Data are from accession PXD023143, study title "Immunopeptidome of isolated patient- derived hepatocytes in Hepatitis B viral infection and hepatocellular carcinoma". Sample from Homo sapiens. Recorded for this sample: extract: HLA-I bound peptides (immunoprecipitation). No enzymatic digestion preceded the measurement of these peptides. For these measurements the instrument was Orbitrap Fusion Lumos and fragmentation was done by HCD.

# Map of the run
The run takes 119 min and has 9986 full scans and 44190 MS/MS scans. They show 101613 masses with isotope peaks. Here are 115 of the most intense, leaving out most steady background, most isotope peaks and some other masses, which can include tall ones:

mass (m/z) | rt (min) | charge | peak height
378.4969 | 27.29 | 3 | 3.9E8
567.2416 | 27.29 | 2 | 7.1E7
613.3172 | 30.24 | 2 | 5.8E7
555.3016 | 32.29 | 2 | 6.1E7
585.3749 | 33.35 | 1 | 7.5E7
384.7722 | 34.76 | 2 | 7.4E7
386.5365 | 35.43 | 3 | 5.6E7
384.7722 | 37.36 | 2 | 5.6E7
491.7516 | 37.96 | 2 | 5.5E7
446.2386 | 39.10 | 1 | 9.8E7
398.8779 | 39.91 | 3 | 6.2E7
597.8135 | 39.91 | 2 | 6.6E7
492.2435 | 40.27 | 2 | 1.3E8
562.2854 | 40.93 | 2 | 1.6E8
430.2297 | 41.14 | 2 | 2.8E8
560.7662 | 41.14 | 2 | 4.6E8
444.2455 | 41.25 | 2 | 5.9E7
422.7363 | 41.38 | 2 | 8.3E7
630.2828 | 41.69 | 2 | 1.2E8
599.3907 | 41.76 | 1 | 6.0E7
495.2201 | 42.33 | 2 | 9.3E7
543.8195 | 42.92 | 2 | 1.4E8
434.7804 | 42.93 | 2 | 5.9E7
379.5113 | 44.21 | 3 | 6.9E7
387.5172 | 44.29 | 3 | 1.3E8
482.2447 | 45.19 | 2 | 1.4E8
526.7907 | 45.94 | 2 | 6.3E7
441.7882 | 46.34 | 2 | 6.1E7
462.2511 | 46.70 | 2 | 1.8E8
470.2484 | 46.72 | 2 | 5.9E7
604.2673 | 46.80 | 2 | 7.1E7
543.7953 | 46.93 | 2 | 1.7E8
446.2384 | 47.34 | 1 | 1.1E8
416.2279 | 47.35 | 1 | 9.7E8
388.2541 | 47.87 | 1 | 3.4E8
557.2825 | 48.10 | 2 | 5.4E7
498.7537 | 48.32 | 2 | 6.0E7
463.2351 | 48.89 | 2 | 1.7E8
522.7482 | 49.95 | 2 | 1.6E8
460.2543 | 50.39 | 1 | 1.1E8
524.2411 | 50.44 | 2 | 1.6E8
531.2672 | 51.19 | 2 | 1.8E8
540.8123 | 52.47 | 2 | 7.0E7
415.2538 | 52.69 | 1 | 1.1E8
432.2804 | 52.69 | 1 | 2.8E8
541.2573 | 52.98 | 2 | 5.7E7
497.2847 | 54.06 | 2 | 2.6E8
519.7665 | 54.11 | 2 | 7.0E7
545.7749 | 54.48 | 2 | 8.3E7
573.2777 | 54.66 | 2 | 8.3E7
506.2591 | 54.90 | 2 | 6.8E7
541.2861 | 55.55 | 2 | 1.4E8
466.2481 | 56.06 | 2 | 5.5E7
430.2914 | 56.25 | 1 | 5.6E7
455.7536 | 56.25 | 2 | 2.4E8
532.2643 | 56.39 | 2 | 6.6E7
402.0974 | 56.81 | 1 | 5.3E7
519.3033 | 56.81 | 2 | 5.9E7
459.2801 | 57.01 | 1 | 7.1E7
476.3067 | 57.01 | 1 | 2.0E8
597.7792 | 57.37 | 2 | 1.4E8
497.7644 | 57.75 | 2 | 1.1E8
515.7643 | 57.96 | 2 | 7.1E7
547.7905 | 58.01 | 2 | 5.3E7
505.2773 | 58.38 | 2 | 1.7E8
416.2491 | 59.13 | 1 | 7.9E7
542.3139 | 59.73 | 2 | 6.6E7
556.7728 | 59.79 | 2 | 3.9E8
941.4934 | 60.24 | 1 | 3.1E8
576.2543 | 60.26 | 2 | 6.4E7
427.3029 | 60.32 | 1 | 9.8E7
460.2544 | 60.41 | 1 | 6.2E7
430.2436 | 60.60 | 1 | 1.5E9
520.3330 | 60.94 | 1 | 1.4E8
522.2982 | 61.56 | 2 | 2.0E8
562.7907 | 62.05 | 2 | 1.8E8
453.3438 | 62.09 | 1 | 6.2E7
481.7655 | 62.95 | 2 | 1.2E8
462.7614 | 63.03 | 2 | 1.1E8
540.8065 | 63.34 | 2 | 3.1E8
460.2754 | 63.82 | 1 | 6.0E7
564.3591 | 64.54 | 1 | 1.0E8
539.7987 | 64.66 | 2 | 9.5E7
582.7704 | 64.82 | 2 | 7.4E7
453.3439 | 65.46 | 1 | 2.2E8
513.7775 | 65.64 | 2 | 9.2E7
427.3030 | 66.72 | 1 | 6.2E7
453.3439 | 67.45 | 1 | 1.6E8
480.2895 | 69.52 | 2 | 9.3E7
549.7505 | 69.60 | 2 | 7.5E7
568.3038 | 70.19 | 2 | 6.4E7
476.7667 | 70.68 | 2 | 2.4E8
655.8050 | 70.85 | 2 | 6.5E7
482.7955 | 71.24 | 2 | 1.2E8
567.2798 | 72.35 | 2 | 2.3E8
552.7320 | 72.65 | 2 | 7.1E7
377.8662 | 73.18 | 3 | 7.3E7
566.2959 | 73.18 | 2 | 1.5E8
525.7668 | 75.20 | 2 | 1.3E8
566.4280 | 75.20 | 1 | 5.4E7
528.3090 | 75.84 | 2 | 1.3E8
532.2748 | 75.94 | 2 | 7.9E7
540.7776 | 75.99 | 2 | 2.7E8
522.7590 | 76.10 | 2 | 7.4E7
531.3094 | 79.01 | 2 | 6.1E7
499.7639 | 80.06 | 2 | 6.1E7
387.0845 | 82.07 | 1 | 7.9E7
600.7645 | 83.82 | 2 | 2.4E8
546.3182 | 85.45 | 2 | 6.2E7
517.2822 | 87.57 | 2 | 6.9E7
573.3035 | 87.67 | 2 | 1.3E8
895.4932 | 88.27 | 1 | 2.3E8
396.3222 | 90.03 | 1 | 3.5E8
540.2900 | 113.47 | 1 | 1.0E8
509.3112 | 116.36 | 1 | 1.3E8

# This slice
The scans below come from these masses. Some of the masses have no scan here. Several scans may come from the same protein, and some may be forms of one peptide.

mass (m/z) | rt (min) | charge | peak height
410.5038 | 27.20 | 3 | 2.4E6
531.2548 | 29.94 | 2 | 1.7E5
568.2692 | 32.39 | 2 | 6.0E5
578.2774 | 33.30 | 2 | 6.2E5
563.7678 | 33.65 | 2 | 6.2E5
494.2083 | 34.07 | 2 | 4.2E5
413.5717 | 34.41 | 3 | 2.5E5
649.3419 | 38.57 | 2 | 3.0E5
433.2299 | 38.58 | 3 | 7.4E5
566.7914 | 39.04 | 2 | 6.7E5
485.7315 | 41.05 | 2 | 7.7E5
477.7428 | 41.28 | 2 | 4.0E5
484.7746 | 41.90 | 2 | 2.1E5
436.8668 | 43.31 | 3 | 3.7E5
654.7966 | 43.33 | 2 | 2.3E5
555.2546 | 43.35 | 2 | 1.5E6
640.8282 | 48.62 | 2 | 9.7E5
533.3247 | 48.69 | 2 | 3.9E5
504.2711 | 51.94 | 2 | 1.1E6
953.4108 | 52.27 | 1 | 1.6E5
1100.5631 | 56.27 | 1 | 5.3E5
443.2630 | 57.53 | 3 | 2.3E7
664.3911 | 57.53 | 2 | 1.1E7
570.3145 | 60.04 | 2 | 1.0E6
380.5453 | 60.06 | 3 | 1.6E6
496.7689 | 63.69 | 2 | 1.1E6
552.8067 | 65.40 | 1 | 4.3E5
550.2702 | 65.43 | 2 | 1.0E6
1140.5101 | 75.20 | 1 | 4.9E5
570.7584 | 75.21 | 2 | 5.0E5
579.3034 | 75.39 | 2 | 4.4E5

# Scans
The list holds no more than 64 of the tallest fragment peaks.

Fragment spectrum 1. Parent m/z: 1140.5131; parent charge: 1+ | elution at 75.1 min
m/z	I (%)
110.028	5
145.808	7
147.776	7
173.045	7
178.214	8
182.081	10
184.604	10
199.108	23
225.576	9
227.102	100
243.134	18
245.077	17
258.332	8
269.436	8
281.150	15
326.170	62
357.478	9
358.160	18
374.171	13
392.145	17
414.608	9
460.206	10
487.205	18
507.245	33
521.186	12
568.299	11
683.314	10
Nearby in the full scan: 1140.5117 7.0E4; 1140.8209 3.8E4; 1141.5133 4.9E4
Potential peptides:
* LEDEFPEVY (0.99)
Source protein: Tubulin epsilon chain (TUBE1, Q9UJT0)
Peak labels: {"326.170": "int(PEV)", "507.245": "y4", "487.205": "b4", "358.160": "b3", "243.134": "b2", "392.145": "int(DEF)", "281.150": "y2", "374.171": "int(EFP)", "521.186": "int(EDEF)", "182.081": "y1"}

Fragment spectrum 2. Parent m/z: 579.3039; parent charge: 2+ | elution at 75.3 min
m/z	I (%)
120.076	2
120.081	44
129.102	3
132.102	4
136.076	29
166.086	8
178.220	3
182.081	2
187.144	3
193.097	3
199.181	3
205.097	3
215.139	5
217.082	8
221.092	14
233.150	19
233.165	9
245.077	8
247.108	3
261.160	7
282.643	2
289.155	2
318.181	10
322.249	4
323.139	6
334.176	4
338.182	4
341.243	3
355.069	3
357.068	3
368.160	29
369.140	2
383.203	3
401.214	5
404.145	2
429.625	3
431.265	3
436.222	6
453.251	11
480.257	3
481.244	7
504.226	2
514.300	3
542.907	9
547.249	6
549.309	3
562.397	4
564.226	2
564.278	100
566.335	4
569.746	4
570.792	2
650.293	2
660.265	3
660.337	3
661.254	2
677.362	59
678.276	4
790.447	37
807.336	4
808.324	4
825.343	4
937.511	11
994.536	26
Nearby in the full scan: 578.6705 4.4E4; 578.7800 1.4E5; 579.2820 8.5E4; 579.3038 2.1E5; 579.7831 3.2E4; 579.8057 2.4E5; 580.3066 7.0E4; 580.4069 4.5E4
Potential peptides:
* YGFLLPERY (0.99)
Source protein: Carboxypeptidase B2 (CPB2, Q96IY4)
Peak labels: {"564.278": "y4", "677.362": "y5", "120.081": "imm. F", "790.447": "y6", "136.076": "imm. Y", "368.160": "b3", "994.536": "y8", "221.092": "b2", "937.511": "y7", "453.251": "a4", "318.181": "int(GFL)", "233.165": "int(FL-CO)", "481.244": "b4", "261.160": "int(FL)", "547.249": "y4-NH3", "338.182": "y2", "383.203": "int(PER)", "660.337": "y5-NH3", "480.257": "b8-NH3^2", "205.097": "int(GF)", "193.097": "a2", "431.265": "int(GFLL)", "282.643": "y4^2", "182.081": "y1", "570.792": "parent-NH3^2"}

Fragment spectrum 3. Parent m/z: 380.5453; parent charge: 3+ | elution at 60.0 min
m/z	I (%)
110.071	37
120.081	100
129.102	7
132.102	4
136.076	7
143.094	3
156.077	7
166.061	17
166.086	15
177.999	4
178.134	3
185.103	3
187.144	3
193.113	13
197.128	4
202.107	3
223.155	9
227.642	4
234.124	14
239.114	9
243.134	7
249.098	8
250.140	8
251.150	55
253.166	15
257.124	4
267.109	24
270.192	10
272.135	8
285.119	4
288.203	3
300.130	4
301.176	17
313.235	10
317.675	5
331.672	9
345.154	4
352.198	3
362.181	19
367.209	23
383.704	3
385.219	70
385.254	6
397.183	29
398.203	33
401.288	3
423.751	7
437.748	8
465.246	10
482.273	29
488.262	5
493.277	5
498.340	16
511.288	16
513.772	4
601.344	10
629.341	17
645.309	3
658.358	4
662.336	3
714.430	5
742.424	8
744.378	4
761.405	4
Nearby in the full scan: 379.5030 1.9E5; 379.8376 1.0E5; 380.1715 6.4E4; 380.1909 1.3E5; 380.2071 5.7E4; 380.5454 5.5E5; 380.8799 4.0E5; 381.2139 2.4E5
Potential peptides:
* IRDPFIHEI (0.99)
Source protein: G-protein coupled receptor-associated sorting protein 1 (GPRASP1, Q5JY77) (or a close relative)
Peak labels: {"120.081": "imm. F", "385.219": "b3", "251.150": "int(IH)", "110.071": "imm. H", "398.203": "y3", "482.273": "b4", "267.109": "int(HE)", "367.209": "b3-H2O", "629.341": "b5", "511.288": "y4", "253.166": "b2-NH3", "193.113": "b3^2", "601.344": "a5", "270.192": "b2", "465.246": "b4-NH3", "223.155": "int(IH-CO)", "239.114": "int(HE-CO)", "272.135": "int(RD)", "249.098": "int(HE-H2O)", "742.424": "b6", "243.134": "y2-H2O", "493.277": "y4-H2O", "714.430": "a6", "658.358": "y5", "132.102": "y1", "513.772": "y8^2"}

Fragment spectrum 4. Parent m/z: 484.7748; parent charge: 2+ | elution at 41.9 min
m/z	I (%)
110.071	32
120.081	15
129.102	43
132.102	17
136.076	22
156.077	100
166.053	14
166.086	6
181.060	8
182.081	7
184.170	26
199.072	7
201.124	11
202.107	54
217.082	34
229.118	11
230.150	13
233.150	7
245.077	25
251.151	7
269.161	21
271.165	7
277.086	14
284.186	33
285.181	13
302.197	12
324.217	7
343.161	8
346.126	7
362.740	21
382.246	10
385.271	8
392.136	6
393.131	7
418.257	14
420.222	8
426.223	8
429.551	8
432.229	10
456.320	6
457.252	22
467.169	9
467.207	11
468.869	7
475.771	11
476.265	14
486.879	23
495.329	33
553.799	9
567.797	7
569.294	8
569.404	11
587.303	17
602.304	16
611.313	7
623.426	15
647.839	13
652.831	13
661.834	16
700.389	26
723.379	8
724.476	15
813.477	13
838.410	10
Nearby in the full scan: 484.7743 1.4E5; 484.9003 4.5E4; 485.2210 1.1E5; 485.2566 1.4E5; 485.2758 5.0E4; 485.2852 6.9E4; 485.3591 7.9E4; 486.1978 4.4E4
Potential peptides:
* DETKIILH (0.99)
Source protein: Synaptobrevin homolog YKT6 (YKT6, O15498)
Peak labels: {"156.077": "y1", "217.082": "a2", "495.329": "y4", "110.071": "imm. H", "700.389": "b6", "245.077": "b2", "269.161": "y2", "362.740": "y6^2", "587.303": "b5", "724.476": "y6", "623.426": "y5", "476.265": "parent-NH3^2", "418.257": "y7-H2O^2", "813.477": "b7", "230.150": "int(TK)", "475.771": "parent-H2O^2", "382.246": "y3", "569.294": "b5-H2O", "251.151": "y2-H2O", "346.126": "b3", "456.320": "int(TKII)"}

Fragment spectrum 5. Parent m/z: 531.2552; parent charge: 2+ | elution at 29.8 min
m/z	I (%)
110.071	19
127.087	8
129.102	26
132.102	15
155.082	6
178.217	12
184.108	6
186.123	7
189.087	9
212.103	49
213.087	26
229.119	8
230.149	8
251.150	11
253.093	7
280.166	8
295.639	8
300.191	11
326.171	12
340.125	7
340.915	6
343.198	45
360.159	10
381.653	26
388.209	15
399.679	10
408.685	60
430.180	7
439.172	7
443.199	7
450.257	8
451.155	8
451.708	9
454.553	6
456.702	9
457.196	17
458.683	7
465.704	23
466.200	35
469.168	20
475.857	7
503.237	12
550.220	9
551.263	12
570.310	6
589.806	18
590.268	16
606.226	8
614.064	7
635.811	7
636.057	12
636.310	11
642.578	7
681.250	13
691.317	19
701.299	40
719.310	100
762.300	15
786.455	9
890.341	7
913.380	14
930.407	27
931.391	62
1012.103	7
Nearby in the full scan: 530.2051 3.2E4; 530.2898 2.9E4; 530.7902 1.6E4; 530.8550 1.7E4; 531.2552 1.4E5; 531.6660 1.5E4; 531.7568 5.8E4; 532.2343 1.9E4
Potential peptides:
* IHHDSEPNL (0.99)
Source protein: AP-2 complex subunit alpha-2 (AP2A2, O94973)
Peak labels: {"719.310": "b6", "931.391": "y8-NH3", "408.685": "b7^2", "212.103": "int(PN)", "343.198": "y3", "701.299": "b6-H2O", "466.200": "y8-NH3^2", "930.407": "b8", "465.704": "b8^2", "469.168": "int(HDSE)", "691.317": "a6", "110.071": "imm. H", "457.196": "b8-NH3^2", "590.268": "b5", "132.102": "y1", "388.209": "b3", "913.380": "b8-NH3", "503.237": "b4", "326.171": "y3-NH3", "251.150": "b2", "360.159": "b6^2", "399.679": "b7-H2O^2", "456.702": "b8-H2O^2", "295.639": "b5^2", "229.119": "y2-NH3", "253.093": "int(HD)", "340.125": "int(HDS)", "184.108": "int(PN-CO)"}

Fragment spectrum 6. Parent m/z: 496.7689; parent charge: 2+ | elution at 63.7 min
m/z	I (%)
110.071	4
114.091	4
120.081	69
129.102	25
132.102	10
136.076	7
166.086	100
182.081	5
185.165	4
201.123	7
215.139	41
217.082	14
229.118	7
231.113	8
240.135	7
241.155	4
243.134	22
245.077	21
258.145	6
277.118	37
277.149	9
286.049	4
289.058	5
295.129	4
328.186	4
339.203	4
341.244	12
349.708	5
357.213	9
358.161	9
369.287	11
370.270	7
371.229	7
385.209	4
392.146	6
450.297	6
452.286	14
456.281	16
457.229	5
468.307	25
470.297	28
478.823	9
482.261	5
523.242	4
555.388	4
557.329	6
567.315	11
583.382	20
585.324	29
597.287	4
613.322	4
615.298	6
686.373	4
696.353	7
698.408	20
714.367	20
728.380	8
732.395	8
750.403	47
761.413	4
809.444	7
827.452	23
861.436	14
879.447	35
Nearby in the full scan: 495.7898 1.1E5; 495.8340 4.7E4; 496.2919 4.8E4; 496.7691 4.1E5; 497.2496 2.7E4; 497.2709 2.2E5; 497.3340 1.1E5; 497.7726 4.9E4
Potential peptides:
* LEKVLDEF (0.99)
Source protein: Synaptobrevin homolog YKT6 (YKT6, O15498)
Peak labels: {"166.086": "y1", "120.081": "imm. F", "750.403": "y6", "215.139": "a2", "277.118": "y2-H2O", "879.447": "y7", "470.297": "b4", "827.452": "b7", "243.134": "b2", "245.077": "int(DE)", "583.382": "b5", "698.408": "b6", "456.281": "int(KVLD)", "861.436": "y7-H2O", "452.286": "b4-H2O", "217.082": "int(DE-CO)", "358.161": "int(LDE)", "357.213": "int(EKV)", "732.395": "y6-H2O", "240.135": "int(EK-H2O)", "809.444": "b7-H2O", "201.123": "int(LD-CO)", "371.229": "b3", "229.118": "int(LD)", "392.146": "y3-H2O", "258.145": "int(EK)", "349.708": "b6^2", "457.229": "int(VLDE)", "295.129": "y2", "339.203": "int(EKV-H2O)", "523.242": "y4", "555.388": "a5", "328.186": "int(VLD)"}

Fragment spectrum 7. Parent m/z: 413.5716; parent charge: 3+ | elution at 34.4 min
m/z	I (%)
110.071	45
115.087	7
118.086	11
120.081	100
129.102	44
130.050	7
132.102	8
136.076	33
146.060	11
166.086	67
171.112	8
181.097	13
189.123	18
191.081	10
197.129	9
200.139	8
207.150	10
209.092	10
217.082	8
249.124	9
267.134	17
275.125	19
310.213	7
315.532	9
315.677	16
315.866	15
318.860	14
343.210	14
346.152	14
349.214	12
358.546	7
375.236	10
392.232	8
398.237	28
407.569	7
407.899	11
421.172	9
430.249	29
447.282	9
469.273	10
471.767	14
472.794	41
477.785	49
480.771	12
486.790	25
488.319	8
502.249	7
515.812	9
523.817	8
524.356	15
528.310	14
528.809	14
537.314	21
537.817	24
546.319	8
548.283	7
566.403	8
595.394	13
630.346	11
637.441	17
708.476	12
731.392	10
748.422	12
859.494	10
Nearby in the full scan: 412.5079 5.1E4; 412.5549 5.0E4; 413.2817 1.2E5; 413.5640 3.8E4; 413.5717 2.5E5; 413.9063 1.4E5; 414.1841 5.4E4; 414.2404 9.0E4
Potential peptides:
* [-17.0265]-QPHRKTKITF (0.99)
Source protein: NBPF family member NBPF1 (NBPF1, Q3BBV0) (or a close relative)
Peak labels: {"120.081": "imm. F", "166.086": "y1", "477.785": "b8-H2O^2", "110.071": "imm. H", "430.249": "b7^2", "486.790": "b8^2", "537.817": "b9^2 M+1", "537.314": "b9^2", "267.134": "y2", "315.677": "b5^2", "346.152": "b3", "528.809": "b9-H2O^2 M+1", "528.310": "b9-H2O^2", "181.097": "a2", "630.346": "b5", "407.899": "parent-NH3^3", "859.494": "b7", "731.392": "b6", "191.081": "b2-H2O", "209.092": "b2", "447.282": "y7^2", "515.812": "y8^2", "249.124": "y2-H2O", "407.569": "parent-H2O^3", "502.249": "b4"}

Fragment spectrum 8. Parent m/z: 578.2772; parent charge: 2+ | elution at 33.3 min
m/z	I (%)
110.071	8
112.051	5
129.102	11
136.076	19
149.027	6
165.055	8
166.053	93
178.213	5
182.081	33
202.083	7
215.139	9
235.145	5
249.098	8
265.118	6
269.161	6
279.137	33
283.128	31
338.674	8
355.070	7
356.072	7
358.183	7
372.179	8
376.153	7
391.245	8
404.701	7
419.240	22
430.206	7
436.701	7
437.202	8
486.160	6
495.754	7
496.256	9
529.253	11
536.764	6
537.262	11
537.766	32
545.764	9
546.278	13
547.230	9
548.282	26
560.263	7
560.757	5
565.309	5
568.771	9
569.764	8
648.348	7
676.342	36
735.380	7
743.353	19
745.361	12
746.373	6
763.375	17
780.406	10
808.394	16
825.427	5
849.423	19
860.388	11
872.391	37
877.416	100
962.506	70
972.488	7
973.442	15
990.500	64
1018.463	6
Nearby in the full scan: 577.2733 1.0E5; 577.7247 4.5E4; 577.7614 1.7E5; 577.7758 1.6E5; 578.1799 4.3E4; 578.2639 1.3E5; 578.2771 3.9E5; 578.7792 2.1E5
Potential peptides:
* RYVEQSNLM[+15.9949] (0.99)
Source protein: FK506-binding protein 15 (FKBP15, Q5T1M5)
Peak labels: {"877.416": "b7", "166.053": "y1", "962.506": "a8", "990.500": "b8", "676.342": "b5", "279.137": "y2", "548.282": "b4", "419.240": "b3", "849.423": "a7", "136.076": "imm. Y", "763.375": "b6", "546.278": "parent-CH4SO^2", "745.361": "b6-H2O", "860.388": "b7-NH3", "215.139": "y2-CH4SO", "569.764": "parent-NH3^2", "338.674": "b5^2", "391.245": "a3", "972.488": "b8-H2O", "735.380": "a6", "376.153": "y3-NH3", "430.206": "b7-H2O^2", "495.754": "b8^2", "202.083": "int(SN)", "648.348": "a5"}
Looks chimeric with: M[+15.9949]ENRPVETY [z=2] - y1 182.081, y2 283.128, b4 547.230, b6 743.353, b7 872.391, b8 973.442

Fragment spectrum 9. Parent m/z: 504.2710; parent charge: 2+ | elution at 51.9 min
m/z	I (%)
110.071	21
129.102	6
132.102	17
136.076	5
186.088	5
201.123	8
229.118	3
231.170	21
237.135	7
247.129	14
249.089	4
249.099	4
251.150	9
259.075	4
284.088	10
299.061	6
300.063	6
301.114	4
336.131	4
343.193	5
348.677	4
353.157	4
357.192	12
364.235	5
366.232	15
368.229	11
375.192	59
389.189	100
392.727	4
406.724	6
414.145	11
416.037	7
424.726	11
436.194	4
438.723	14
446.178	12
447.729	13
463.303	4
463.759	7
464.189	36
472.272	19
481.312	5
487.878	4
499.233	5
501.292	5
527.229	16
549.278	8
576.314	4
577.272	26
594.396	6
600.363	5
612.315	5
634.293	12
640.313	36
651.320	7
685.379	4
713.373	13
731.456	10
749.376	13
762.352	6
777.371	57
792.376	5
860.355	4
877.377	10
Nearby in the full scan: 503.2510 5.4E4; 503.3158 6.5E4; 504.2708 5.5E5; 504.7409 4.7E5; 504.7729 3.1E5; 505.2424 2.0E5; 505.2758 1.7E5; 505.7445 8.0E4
Potential peptides:
* M[+15.9949]EHLIHVL (0.99)
Source protein: General vesicular transport factor p115 (USO1, O60763)
Peak labels: {"389.189": "b6^2", "777.371": "b6", "640.313": "b5", "110.071": "imm. H", "231.170": "y2", "472.272": "parent-CH4SO^2", "132.102": "y1", "527.229": "b4", "366.232": "y6^2", "438.723": "b7^2", "749.376": "a6", "713.373": "b6-CH4SO", "368.229": "y3", "414.145": "b3", "731.456": "y6", "251.150": "int(HL)", "237.135": "int(HV)", "594.396": "y5", "499.233": "a4", "612.315": "a5", "481.312": "y4", "364.235": "int(HLI)", "501.292": "int(HLIH)", "259.075": "b2-H2O", "576.314": "b5-CH4SO", "463.303": "y4-H2O", "249.089": "a2"}

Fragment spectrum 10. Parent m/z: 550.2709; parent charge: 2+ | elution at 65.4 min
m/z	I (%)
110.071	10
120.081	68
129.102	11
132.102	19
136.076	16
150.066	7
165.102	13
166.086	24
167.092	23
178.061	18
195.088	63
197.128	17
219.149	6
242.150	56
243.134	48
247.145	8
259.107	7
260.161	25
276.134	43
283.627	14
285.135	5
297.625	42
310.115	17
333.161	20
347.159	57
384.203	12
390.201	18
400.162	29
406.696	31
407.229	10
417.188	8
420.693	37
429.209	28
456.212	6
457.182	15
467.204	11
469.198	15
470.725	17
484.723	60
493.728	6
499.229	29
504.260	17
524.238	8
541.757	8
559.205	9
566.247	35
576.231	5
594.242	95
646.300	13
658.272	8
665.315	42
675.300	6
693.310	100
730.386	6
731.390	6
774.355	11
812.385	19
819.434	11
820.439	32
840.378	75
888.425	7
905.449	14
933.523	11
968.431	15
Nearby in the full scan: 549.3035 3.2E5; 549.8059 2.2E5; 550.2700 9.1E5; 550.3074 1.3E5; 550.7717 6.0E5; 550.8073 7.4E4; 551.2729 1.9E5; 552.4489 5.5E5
Potential peptides:
* GHDFHVFQI (0.99)
Source protein: BCAS3 microtubule associated cell migration factor (BCAS3, Q9H6U6)
Peak labels: {"693.310": "b6", "594.242": "b5", "840.378": "b7", "120.081": "imm. F", "195.088": "b2", "484.723": "b8^2", "347.159": "b6^2", "242.150": "y2-H2O", "243.134": "y2-NH3", "276.134": "int(FQ)", "297.625": "b5^2", "665.315": "a6", "420.693": "b7^2", "566.247": "a5", "400.162": "int(HDF)", "499.229": "int(DFHV)", "260.161": "y2", "167.092": "a2", "132.102": "y1", "812.385": "a7", "390.201": "y3-NH3", "310.115": "b3", "457.182": "b4", "968.431": "b8", "905.449": "y7", "384.203": "int(FHV)", "407.229": "y3", "110.071": "imm. H", "247.145": "int(VF)", "541.757": "parent-NH3^2", "888.425": "y7-NH3", "675.300": "b6-H2O", "219.149": "int(VF-CO)", "285.135": "int(FH)", "576.231": "b5-H2O"}

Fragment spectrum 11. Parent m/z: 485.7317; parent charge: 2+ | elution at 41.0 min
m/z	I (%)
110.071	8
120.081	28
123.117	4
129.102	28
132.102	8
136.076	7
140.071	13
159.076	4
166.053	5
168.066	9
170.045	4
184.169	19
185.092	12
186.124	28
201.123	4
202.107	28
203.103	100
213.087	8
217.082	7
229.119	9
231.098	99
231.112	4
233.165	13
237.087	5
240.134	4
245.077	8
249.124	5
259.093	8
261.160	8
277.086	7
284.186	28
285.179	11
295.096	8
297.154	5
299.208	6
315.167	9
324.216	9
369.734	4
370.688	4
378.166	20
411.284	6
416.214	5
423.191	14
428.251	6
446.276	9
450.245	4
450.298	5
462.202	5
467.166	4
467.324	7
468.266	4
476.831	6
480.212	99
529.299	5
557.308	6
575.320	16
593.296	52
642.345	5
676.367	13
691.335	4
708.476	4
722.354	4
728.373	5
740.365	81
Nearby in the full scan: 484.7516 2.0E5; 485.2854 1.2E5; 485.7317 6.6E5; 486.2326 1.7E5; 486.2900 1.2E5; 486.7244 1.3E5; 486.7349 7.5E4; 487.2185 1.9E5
Potential peptides:
* TEFLGKEM[+15.9949] (0.99)
Source protein: Calcipressin-1 (RCAN1, P53805)
Peak labels: {"203.103": "a2", "480.212": "y4", "231.098": "b2", "740.365": "y6", "593.296": "y5", "186.124": "int(GK)", "120.081": "imm. F", "378.166": "b3", "423.191": "y3", "676.367": "b6", "233.165": "int(FL-CO)", "315.167": "int(GKE)", "446.276": "int(FLGK)", "213.087": "b2-H2O", "295.096": "y2", "261.160": "int(FL)", "277.086": "y2-H2O", "299.208": "int(LGK)", "428.251": "int(LGKE)", "462.202": "y4-H2O", "297.154": "y5^2", "416.214": "y4-CH4SO", "166.053": "y1", "529.299": "y5-CH4SO", "370.688": "y6^2", "722.354": "y6-H2O"}

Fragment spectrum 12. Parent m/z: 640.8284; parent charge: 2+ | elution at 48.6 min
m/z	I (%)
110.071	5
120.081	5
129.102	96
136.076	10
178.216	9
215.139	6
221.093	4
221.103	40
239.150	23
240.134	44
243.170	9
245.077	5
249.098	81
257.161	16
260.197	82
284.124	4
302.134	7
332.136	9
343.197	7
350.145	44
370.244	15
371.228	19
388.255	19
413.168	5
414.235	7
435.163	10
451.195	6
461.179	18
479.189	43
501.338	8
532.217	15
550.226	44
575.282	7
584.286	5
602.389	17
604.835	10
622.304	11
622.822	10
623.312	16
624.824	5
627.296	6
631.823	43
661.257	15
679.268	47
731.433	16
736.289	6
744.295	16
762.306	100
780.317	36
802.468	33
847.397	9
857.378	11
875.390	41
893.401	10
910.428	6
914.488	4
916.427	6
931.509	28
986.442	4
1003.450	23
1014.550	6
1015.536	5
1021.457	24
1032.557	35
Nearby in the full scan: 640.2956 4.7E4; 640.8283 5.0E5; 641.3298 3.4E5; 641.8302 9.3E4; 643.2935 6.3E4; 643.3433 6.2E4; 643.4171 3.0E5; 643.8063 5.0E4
Potential peptides:
* [-17.0265]-QHTEAETIQKL (0.99)
Source protein: General vesicular transport factor p115 (USO1, O60763)
Peak labels: {"762.306": "b7-H2O", "260.197": "y2", "249.098": "b2", "679.268": "b6", "350.145": "b3", "550.226": "b5", "479.189": "b4", "631.823": "parent-H2O^2", "875.390": "b8-H2O", "221.103": "a2", "780.317": "b7", "1032.557": "y9", "802.468": "y7", "931.509": "y8", "1021.457": "b9", "1003.450": "b9-H2O", "371.228": "y3-NH3", "388.255": "y3", "461.179": "b4-H2O", "602.389": "y5", "257.161": "int(QK)", "731.433": "y6", "532.217": "b5-H2O", "370.244": "y3-H2O", "661.257": "b6-H2O", "893.401": "b8", "332.136": "b3-H2O", "243.170": "y2-NH3", "501.338": "y4", "575.282": "b10^2", "302.134": "int(TEA)", "343.197": "int(TIQ)", "1014.550": "y9-H2O", "215.139": "int(TI)", "451.195": "a4", "110.071": "imm. H", "1015.536": "y9-NH3", "284.124": "int(TEA-H2O)", "914.488": "y8-NH3"}

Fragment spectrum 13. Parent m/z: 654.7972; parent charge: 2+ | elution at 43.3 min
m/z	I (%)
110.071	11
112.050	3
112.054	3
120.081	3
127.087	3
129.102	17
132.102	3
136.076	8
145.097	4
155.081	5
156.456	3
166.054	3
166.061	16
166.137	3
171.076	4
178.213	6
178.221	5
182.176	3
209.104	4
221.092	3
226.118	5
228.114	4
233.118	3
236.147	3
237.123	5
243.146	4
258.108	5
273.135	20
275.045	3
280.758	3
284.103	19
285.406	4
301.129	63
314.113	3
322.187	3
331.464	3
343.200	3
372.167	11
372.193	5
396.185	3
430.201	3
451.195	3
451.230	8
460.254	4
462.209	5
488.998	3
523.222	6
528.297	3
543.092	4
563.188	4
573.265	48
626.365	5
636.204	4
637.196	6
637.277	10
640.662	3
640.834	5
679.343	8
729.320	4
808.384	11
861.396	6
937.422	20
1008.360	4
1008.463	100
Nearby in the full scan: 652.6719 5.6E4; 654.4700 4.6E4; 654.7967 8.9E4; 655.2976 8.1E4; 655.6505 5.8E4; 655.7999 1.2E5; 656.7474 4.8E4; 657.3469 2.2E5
Potential peptides:
* YHAEEVEERF (0.99)
Source protein: Zinc finger CCHC domain-containing protein 8 (ZCCHC8, Q6NZY4)
Peak labels: {"1008.463": "y8", "301.129": "b2", "573.265": "y9^2", "937.422": "y7", "273.135": "a2", "808.384": "y6", "110.071": "imm. H", "372.167": "b3", "451.230": "y3", "679.343": "y5", "136.076": "imm. Y", "729.320": "b6", "209.104": "int(HA)", "322.187": "y2", "396.185": "y6-NH3^2", "120.081": "imm. F"}

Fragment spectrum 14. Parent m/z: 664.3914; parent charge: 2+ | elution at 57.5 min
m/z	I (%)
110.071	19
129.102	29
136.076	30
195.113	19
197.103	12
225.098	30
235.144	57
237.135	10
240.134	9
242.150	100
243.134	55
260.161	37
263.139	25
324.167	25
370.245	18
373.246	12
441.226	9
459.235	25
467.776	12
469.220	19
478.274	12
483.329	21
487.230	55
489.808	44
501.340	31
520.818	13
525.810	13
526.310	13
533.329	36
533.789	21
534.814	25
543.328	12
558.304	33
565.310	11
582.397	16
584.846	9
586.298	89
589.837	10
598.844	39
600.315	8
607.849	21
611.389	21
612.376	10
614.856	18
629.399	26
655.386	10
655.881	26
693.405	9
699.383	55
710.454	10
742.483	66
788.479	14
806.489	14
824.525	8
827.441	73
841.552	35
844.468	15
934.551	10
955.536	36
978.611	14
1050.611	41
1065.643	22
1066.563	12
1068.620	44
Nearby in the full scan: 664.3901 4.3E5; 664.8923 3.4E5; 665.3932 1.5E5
Potential peptides:
* VYSHVIQKLQL (0.99)
Source protein: L-serine dehydratase/L-threonine deaminase (SDS, P20132)
Peak labels: {"242.150": "y2-H2O", "586.298": "b5", "827.441": "b7", "742.483": "y6", "235.144": "a2", "699.383": "b6", "487.230": "b4", "243.134": "y2-NH3", "489.808": "y8^2", "1068.620": "b9", "1050.611": "b9-H2O", "598.844": "b10^2", "260.161": "y2", "955.536": "b8", "533.329": "y9^2", "841.552": "y7", "558.304": "a5", "501.340": "y4", "225.098": "int(SH)", "136.076": "imm. Y", "655.881": "parent-NH3^2", "629.399": "y5", "324.167": "int(SHV)", "459.235": "a4", "263.139": "b2", "534.814": "b9^2", "1065.643": "y9", "483.329": "y4-H2O", "110.071": "imm. H", "469.220": "b4-H2O", "614.856": "y10^2", "370.245": "int(IQK)", "978.611": "y8", "526.310": "b9-H2O^2 M+1", "525.810": "b9-H2O^2", "197.103": "int(SH-CO)", "478.274": "b8^2", "373.246": "y3", "237.135": "int(HV)", "589.837": "b10-H2O^2", "612.376": "y5-NH3", "655.386": "parent-H2O^2", "824.525": "y7-NH3"}

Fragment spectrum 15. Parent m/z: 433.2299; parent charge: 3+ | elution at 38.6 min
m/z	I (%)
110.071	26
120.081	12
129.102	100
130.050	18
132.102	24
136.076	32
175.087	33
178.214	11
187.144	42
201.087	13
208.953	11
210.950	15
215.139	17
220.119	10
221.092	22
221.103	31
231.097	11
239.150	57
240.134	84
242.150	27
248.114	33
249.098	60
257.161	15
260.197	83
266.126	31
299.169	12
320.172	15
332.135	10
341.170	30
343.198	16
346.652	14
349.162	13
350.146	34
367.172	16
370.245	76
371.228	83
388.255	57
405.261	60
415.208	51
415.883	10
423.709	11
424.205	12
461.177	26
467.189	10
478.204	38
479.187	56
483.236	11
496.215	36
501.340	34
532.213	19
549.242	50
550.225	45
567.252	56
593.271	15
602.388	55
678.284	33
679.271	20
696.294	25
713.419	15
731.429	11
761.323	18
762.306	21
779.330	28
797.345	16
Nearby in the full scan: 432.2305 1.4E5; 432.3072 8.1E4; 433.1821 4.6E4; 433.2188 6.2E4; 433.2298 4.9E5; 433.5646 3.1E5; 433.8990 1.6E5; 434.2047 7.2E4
Relative to scan 12, this peptide measures about 17.03 Da heavier. The peaks in common include that scan's y2, y3, y4, y5 and y6. Moved by the same mass: scan 12's b2 to 266.126, b3 to 367.172, b4 to 496.215, b5 to 567.252, b6 to 696.294.
Potential peptides:
* QHTEAETIQKL (0.99)
Source protein: General vesicular transport factor p115 (USO1, O60763)
Peak labels: {"260.197": "y2", "371.228": "y3-NH3", "370.245": "y3-H2O", "249.098": "b2-NH3", "388.255": "y3", "567.252": "b5", "479.187": "b4-NH3", "602.388": "y5", "549.242": "b5-H2O", "550.225": "b5-NH3", "187.144": "int(TI-CO)", "478.204": "b4-H2O", "496.215": "b4", "350.146": "b3-NH3", "501.340": "y4", "248.114": "b2-H2O", "678.284": "b6-H2O", "175.087": "b3-H2O^2", "266.126": "b2", "779.330": "b7-H2O", "242.150": "int(IQ)", "110.071": "imm. H", "696.294": "b6", "132.102": "y1", "679.271": "b6-NH3", "215.139": "int(TI)", "343.198": "int(TIQ)", "367.172": "b3", "797.345": "b7", "257.161": "int(QK)", "713.419": "y6-H2O", "349.162": "b3-H2O", "201.087": "int(EA)", "731.429": "y6", "231.097": "int(TE)"}

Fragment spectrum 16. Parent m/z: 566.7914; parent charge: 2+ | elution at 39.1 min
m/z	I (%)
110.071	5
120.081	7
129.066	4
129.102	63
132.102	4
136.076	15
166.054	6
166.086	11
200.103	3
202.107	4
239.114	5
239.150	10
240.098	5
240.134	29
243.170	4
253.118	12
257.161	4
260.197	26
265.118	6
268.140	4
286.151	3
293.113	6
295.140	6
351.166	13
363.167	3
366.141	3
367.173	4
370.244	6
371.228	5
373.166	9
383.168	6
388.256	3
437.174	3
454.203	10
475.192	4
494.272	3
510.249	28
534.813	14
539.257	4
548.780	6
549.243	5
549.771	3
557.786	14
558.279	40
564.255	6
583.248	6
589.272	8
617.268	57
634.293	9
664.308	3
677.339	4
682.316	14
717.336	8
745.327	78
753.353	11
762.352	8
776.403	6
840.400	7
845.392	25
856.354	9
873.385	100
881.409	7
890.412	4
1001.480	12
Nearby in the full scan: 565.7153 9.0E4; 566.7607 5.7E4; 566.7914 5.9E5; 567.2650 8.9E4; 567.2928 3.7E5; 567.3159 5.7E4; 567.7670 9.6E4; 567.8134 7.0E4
Potential peptides:
* [-17.0265]-QRDAYQQKL (0.99)
Source protein: FK506-binding protein 15 (FKBP15, Q5T1M5)
Peak labels: {"873.385": "b7", "745.327": "b6", "617.268": "b5", "558.279": "parent-NH3^2", "260.197": "y2", "845.392": "a7", "136.076": "imm. Y", "557.786": "parent-H2O^2", "1001.480": "b8", "454.203": "b4", "856.354": "b7-NH3", "373.166": "b6^2", "717.336": "a6", "589.272": "a5", "383.168": "b3", "370.244": "y3-H2O", "371.228": "y3-NH3", "243.170": "y2-NH3", "268.140": "b2", "132.102": "y1", "257.161": "int(QK)", "363.167": "int(AYQ)", "388.256": "y3", "366.141": "b3-NH3", "437.174": "b4-NH3"}

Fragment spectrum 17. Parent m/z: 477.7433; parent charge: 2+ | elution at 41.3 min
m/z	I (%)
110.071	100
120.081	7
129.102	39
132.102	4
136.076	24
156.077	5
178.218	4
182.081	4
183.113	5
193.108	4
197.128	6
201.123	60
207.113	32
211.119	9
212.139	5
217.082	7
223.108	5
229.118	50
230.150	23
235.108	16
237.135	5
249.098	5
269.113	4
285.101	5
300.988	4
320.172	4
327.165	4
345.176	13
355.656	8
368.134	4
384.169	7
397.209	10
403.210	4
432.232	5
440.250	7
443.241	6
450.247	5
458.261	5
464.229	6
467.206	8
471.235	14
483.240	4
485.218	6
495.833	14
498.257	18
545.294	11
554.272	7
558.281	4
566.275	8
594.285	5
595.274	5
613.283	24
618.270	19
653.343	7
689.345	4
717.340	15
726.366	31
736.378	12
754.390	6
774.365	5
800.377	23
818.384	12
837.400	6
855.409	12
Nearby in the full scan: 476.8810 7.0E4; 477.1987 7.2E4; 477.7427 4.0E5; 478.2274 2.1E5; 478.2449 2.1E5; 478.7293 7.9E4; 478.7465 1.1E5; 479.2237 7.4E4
Potential peptides:
* VELDTKSY (0.75)
* VEIDTKSY (0.20)
Source protein: Transthyretin (TTR, O46375, Bos taurus), a common contaminant
Peak labels, taking the likeliest candidate: {"201.123": "a2", "229.118": "b2", "726.366": "y6", "136.076": "imm. Y", "613.283": "y5", "498.257": "y4", "345.176": "int(DTK)", "855.409": "y7", "397.209": "y3", "837.400": "y7-H2O", "458.261": "int(LDTK)", "595.274": "y5-H2O", "182.081": "y1", "558.281": "b5", "327.165": "int(DTK-H2O)", "269.113": "y2"}

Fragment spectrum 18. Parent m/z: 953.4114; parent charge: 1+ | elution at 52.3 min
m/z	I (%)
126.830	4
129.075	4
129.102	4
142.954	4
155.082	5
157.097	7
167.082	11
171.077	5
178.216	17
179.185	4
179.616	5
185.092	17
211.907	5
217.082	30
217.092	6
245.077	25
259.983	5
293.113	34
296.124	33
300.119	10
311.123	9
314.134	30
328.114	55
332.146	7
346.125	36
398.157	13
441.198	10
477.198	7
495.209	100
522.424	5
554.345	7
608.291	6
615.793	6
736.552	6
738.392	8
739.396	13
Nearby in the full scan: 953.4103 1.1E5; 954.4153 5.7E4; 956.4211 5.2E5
Potential peptides:
* DETIPSEY (0.99)
Source protein: Calpastatin (CAST, P20810)
Peak labels: {"495.209": "y4", "346.125": "b3", "293.113": "y2-H2O", "296.124": "int(PSE-H2O)", "217.082": "a2", "314.134": "int(PSE)", "245.077": "b2", "185.092": "int(PS)", "398.157": "y3", "167.082": "int(PS-H2O)", "441.198": "b4-H2O", "311.123": "y2", "477.198": "y4-H2O", "157.097": "int(PS-CO)", "608.291": "y5"}

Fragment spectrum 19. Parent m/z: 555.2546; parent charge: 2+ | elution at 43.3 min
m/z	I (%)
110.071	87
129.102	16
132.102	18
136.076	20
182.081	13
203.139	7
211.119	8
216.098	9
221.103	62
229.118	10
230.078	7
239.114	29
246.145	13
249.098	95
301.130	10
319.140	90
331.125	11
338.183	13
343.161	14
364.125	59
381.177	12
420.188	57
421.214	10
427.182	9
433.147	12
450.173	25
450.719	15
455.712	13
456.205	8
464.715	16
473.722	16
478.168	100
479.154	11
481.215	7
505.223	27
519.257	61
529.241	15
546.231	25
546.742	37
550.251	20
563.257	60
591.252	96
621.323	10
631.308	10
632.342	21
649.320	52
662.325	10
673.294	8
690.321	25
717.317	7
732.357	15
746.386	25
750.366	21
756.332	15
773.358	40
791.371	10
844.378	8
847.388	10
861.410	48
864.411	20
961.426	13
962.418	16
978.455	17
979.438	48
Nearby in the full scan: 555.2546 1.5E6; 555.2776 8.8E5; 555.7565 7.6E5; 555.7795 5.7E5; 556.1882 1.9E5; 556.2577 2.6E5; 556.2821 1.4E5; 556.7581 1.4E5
Potential peptides:
* [-17.0265]-QHDNIVTHY (0.99)
Source protein: General vesicular transport factor p115 (USO1, O60763)
Peak labels: {"478.168": "b4", "591.252": "b5", "249.098": "b2", "319.140": "y2", "110.071": "imm. H", "221.103": "a2", "519.257": "y4", "563.257": "a5", "364.125": "b3", "420.188": "y3", "861.410": "y7", "773.358": "b7-H2O", "546.742": "parent-NH3^2", "239.114": "int(TH)", "450.173": "a4", "746.386": "y6", "690.321": "b6", "632.342": "y5", "136.076": "imm. Y", "464.715": "b8^2", "343.161": "int(DNI)", "182.081": "y1", "455.712": "b8-H2O^2", "338.183": "int(VTH)", "662.325": "a6", "301.130": "y2-H2O", "791.371": "b7", "844.378": "y7-NH3", "456.205": "b8-NH3^2", "673.294": "b6-NH3", "211.119": "int(TH-CO)", "230.078": "int(DN)"}

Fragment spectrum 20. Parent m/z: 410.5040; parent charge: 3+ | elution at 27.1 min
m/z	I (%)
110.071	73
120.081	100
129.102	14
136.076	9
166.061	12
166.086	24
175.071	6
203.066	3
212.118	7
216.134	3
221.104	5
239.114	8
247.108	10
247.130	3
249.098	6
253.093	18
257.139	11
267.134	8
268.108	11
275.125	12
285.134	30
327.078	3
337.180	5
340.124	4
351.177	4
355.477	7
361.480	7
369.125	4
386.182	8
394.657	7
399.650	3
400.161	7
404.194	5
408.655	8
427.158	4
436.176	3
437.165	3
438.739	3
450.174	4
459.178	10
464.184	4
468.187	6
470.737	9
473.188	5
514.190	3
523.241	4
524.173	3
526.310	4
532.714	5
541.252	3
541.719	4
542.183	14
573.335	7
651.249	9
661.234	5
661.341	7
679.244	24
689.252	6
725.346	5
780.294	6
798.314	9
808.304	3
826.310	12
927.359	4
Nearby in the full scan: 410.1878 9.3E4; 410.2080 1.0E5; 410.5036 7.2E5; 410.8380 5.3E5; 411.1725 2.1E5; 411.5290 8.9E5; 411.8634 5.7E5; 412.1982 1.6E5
Potential peptides:
* FHDSSDHHTF (0.99)
Source protein: Reticulocalbin-1 (RCN1, Q15293)
Peak labels: {"120.081": "imm. F", "110.071": "imm. H", "285.134": "b2", "166.086": "y1", "253.093": "int(HD)", "826.310": "b7", "275.125": "int(HH)", "257.139": "a2", "798.314": "a7", "239.114": "int(HT)", "386.182": "y3-H2O", "267.134": "y2", "400.161": "b3", "361.480": "y9^3", "689.252": "b6", "175.071": "int(SS)", "404.194": "y3", "532.714": "b9^2", "221.104": "int(HT-H2O)", "473.188": "y8^2", "464.184": "y8-H2O^2", "541.719": "y9^2", "427.158": "int(HDSS)", "523.241": "y4-H2O", "340.124": "int(HDS)", "927.359": "y8-H2O", "808.304": "b7-H2O", "247.130": "int(HH-CO)", "203.066": "int(DS)", "541.252": "y4"}

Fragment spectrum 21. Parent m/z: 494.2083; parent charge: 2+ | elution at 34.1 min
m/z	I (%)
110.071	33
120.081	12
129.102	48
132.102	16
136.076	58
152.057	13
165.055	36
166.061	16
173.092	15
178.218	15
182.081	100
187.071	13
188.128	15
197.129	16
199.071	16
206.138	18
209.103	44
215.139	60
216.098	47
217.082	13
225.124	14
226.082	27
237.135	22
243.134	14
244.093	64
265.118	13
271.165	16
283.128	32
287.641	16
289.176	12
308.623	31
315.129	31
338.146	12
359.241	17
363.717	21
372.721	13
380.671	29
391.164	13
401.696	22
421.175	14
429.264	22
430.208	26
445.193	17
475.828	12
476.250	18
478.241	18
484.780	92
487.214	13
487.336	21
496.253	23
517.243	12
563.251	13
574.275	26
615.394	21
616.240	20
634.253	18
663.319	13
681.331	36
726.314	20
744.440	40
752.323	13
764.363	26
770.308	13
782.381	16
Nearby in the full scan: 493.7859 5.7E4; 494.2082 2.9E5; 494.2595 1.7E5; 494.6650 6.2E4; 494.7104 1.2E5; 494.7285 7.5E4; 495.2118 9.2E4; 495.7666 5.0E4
Potential peptides:
* NEAATM[+15.9949]ATY (0.99)
Source protein: Stabilin-2 (STAB2, Q8WWQ8)
Peak labels: {"182.081": "y1", "244.093": "b2", "136.076": "imm. Y", "216.098": "a2", "283.128": "y2", "315.129": "b3", "226.082": "b2-H2O", "616.240": "b6-H2O", "726.314": "y7-H2O", "634.253": "b6", "421.175": "int(TM[+15.9949]AT)", "487.214": "b5", "265.118": "y2-H2O", "391.164": "int(AATM[+15.9949])"}

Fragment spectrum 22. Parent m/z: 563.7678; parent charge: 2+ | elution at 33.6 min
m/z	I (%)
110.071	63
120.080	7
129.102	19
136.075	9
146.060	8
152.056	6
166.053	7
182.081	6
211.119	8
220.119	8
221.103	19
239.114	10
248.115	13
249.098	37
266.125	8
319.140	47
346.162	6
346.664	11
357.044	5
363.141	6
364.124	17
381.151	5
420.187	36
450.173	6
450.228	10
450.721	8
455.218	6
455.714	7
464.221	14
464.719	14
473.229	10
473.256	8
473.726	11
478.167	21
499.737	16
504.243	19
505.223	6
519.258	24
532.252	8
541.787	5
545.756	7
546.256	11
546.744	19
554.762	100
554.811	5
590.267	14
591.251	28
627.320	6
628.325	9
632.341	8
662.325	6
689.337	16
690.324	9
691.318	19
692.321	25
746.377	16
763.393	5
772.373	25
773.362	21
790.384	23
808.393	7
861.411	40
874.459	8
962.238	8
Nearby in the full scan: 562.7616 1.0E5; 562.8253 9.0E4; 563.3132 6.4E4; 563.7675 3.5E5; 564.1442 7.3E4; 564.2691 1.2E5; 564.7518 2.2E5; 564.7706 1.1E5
Relative to scan 19, the neutral mass is about 17.03 Da heavier. Shared peaks include scan 19's y1, y2, y3, y4, y5, y6 and y7. Moved by the same mass, divided by the ion's charge: that scan's b2 to 266.125, b3 to 381.151, b7 to 808.393, b8^2 to 473.229.
Potential peptides:
* QHDNIVTHY (0.99)
Source protein: General vesicular transport factor p115 (USO1, O60763)
Peak labels: {"554.762": "parent-H2O^2", "110.071": "imm. H", "319.140": "y2", "861.411": "y7", "249.098": "b2-NH3", "420.187": "y3", "591.251": "b5-NH3", "519.258": "y4", "790.384": "b7-H2O", "478.167": "b4-NH3", "221.103": "int(TH-H2O)", "364.124": "b3-NH3", "746.377": "y6", "499.737": "y8^2", "689.337": "b6-H2O", "464.719": "b8-NH3^2", "464.221": "b8-H2O^2", "590.267": "b5-H2O", "248.115": "b2-H2O", "473.726": "b8^2 M+1", "473.229": "b8^2", "239.114": "int(TH)", "690.324": "b6-NH3", "136.075": "imm. Y", "266.125": "b2", "211.119": "int(TH-CO)", "632.341": "y5", "808.393": "b7", "182.081": "y1", "363.141": "b3-H2O", "381.151": "b3"}

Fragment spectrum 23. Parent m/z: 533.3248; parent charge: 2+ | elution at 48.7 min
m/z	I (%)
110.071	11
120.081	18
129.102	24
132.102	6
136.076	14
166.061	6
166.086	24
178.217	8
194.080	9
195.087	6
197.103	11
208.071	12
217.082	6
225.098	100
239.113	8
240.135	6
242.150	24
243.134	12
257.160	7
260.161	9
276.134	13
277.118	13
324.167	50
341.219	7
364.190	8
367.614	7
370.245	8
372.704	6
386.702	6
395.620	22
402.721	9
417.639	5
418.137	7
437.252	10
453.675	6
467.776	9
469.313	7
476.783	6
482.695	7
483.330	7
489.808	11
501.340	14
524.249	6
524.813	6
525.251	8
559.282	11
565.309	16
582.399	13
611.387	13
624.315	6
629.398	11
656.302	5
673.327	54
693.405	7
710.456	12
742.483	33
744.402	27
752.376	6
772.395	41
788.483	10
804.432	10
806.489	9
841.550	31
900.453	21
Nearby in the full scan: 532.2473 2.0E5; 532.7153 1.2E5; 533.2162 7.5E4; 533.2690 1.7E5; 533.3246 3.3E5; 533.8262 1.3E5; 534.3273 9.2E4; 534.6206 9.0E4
Compared with scan 14, the neutral mass is about 262.13 Da lighter. Shared peaks include that scan's y2, y4, y5, y6, y7 and y8^2. Shifted by that mass: that scan's b4 to 225.098 (b2 here), b5 to 324.167 (b3 here), b6 to 437.252 (b4 here), b7 to 565.309 (b5 here), b8 to 693.405 (b6 here).
Potential peptides:
* SHVIQKLQL (0.99)
Source protein: L-serine dehydratase/L-threonine deaminase (SDS, P20132)
Peak labels: {"225.098": "b2", "324.167": "b3", "742.483": "y6", "841.550": "y7", "242.150": "y2-H2O", "565.309": "b5", "501.340": "y4", "243.134": "y2-NH3", "489.808": "y8^2", "629.398": "y5", "197.103": "a2", "110.071": "imm. H", "437.252": "b4", "788.483": "b7-H2O", "260.161": "y2", "467.776": "b8^2", "806.489": "b7", "370.245": "int(IQK)", "341.219": "int(VIQ)", "483.330": "y4-H2O", "693.405": "b6", "469.313": "int(VIQK)", "524.813": "parent-NH3^2", "132.102": "y1"}

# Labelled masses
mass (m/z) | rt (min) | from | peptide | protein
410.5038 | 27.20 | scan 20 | FHDSSDHHTF | RCN1
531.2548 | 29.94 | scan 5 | IHHDSEPNL | AP2A2
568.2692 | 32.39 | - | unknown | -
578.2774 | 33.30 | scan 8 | RYVEQSNLM[+15.9949] | FKBP15
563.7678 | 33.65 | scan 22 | QHDNIVTHY | USO1
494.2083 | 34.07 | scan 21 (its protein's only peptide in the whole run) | NEAATM[+15.9949]ATY | STAB2 (rests on one peptide)
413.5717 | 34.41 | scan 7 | [-17.0265]-QPHRKTKITF | NBPF1 (or a close relative)
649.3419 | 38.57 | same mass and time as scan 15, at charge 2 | QHTEAETIQKL | USO1
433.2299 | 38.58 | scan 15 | QHTEAETIQKL | USO1
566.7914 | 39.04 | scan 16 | [-17.0265]-QRDAYQQKL | FKBP15
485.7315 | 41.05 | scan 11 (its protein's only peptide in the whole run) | TEFLGKEM[+15.9949] | RCAN1 (rests on one peptide)
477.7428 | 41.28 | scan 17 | VELDTKSY (I or L uncertain) | TTR of Bos taurus, a contaminant
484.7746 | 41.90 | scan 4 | DETKIILH | YKT6
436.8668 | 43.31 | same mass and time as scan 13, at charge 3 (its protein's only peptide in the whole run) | YHAEEVEERF | ZCCHC8 (rests on one peptide)
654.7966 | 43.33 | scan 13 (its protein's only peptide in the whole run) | YHAEEVEERF | ZCCHC8 (rests on one peptide)
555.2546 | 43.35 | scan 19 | [-17.0265]-QHDNIVTHY | USO1
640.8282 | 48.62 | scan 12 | [-17.0265]-QHTEAETIQKL | USO1
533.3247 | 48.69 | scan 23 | SHVIQKLQL | SDS
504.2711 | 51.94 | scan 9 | M[+15.9949]EHLIHVL | USO1
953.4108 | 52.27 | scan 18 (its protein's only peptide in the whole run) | DETIPSEY | CAST (rests on one peptide)
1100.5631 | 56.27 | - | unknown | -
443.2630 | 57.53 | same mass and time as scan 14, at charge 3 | VYSHVIQKLQL | SDS
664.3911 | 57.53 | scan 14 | VYSHVIQKLQL | SDS
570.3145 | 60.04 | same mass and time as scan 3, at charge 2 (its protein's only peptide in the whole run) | IRDPFIHEI | GPRASP1 (or a close relative) (rests on one peptide)
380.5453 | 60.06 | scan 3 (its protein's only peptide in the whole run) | IRDPFIHEI | GPRASP1 (or a close relative) (rests on one peptide)
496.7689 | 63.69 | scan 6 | LEKVLDEF | YKT6
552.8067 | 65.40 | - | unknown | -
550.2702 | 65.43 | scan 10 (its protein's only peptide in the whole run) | GHDFHVFQI | BCAS3 (rests on one peptide)
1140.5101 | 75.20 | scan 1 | LEDEFPEVY | TUBE1
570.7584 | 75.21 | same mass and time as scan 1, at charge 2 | LEDEFPEVY | TUBE1
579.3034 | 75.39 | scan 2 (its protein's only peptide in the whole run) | YGFLLPERY | CPB2 (rests on one peptide)

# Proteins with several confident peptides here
- Scans 4 and 6: 2 peptides of Synaptobrevin homolog YKT6 (YKT6, O15498). These scans cover residues 94-101 and 147-154 of its 198 residues.
- Scans 8 and 16: 2 peptides of FK506-binding protein 15 (FKBP15, Q5T1M5). These scans cover residues 604-612 and 830-838 of its 1219 residues.
- Scans 9, 12, 15, 19 and 22: 3 peptides of General vesicular transport factor p115 (USO1, O60763). These scans cover residues 16-26, 62-69 and 647-655 of its 962 residues.
- Scans 14 and 23: 2 peptides of L-serine dehydratase/L-threonine deaminase (SDS, P20132). These scans cover residues 277-287 of its 328 residues.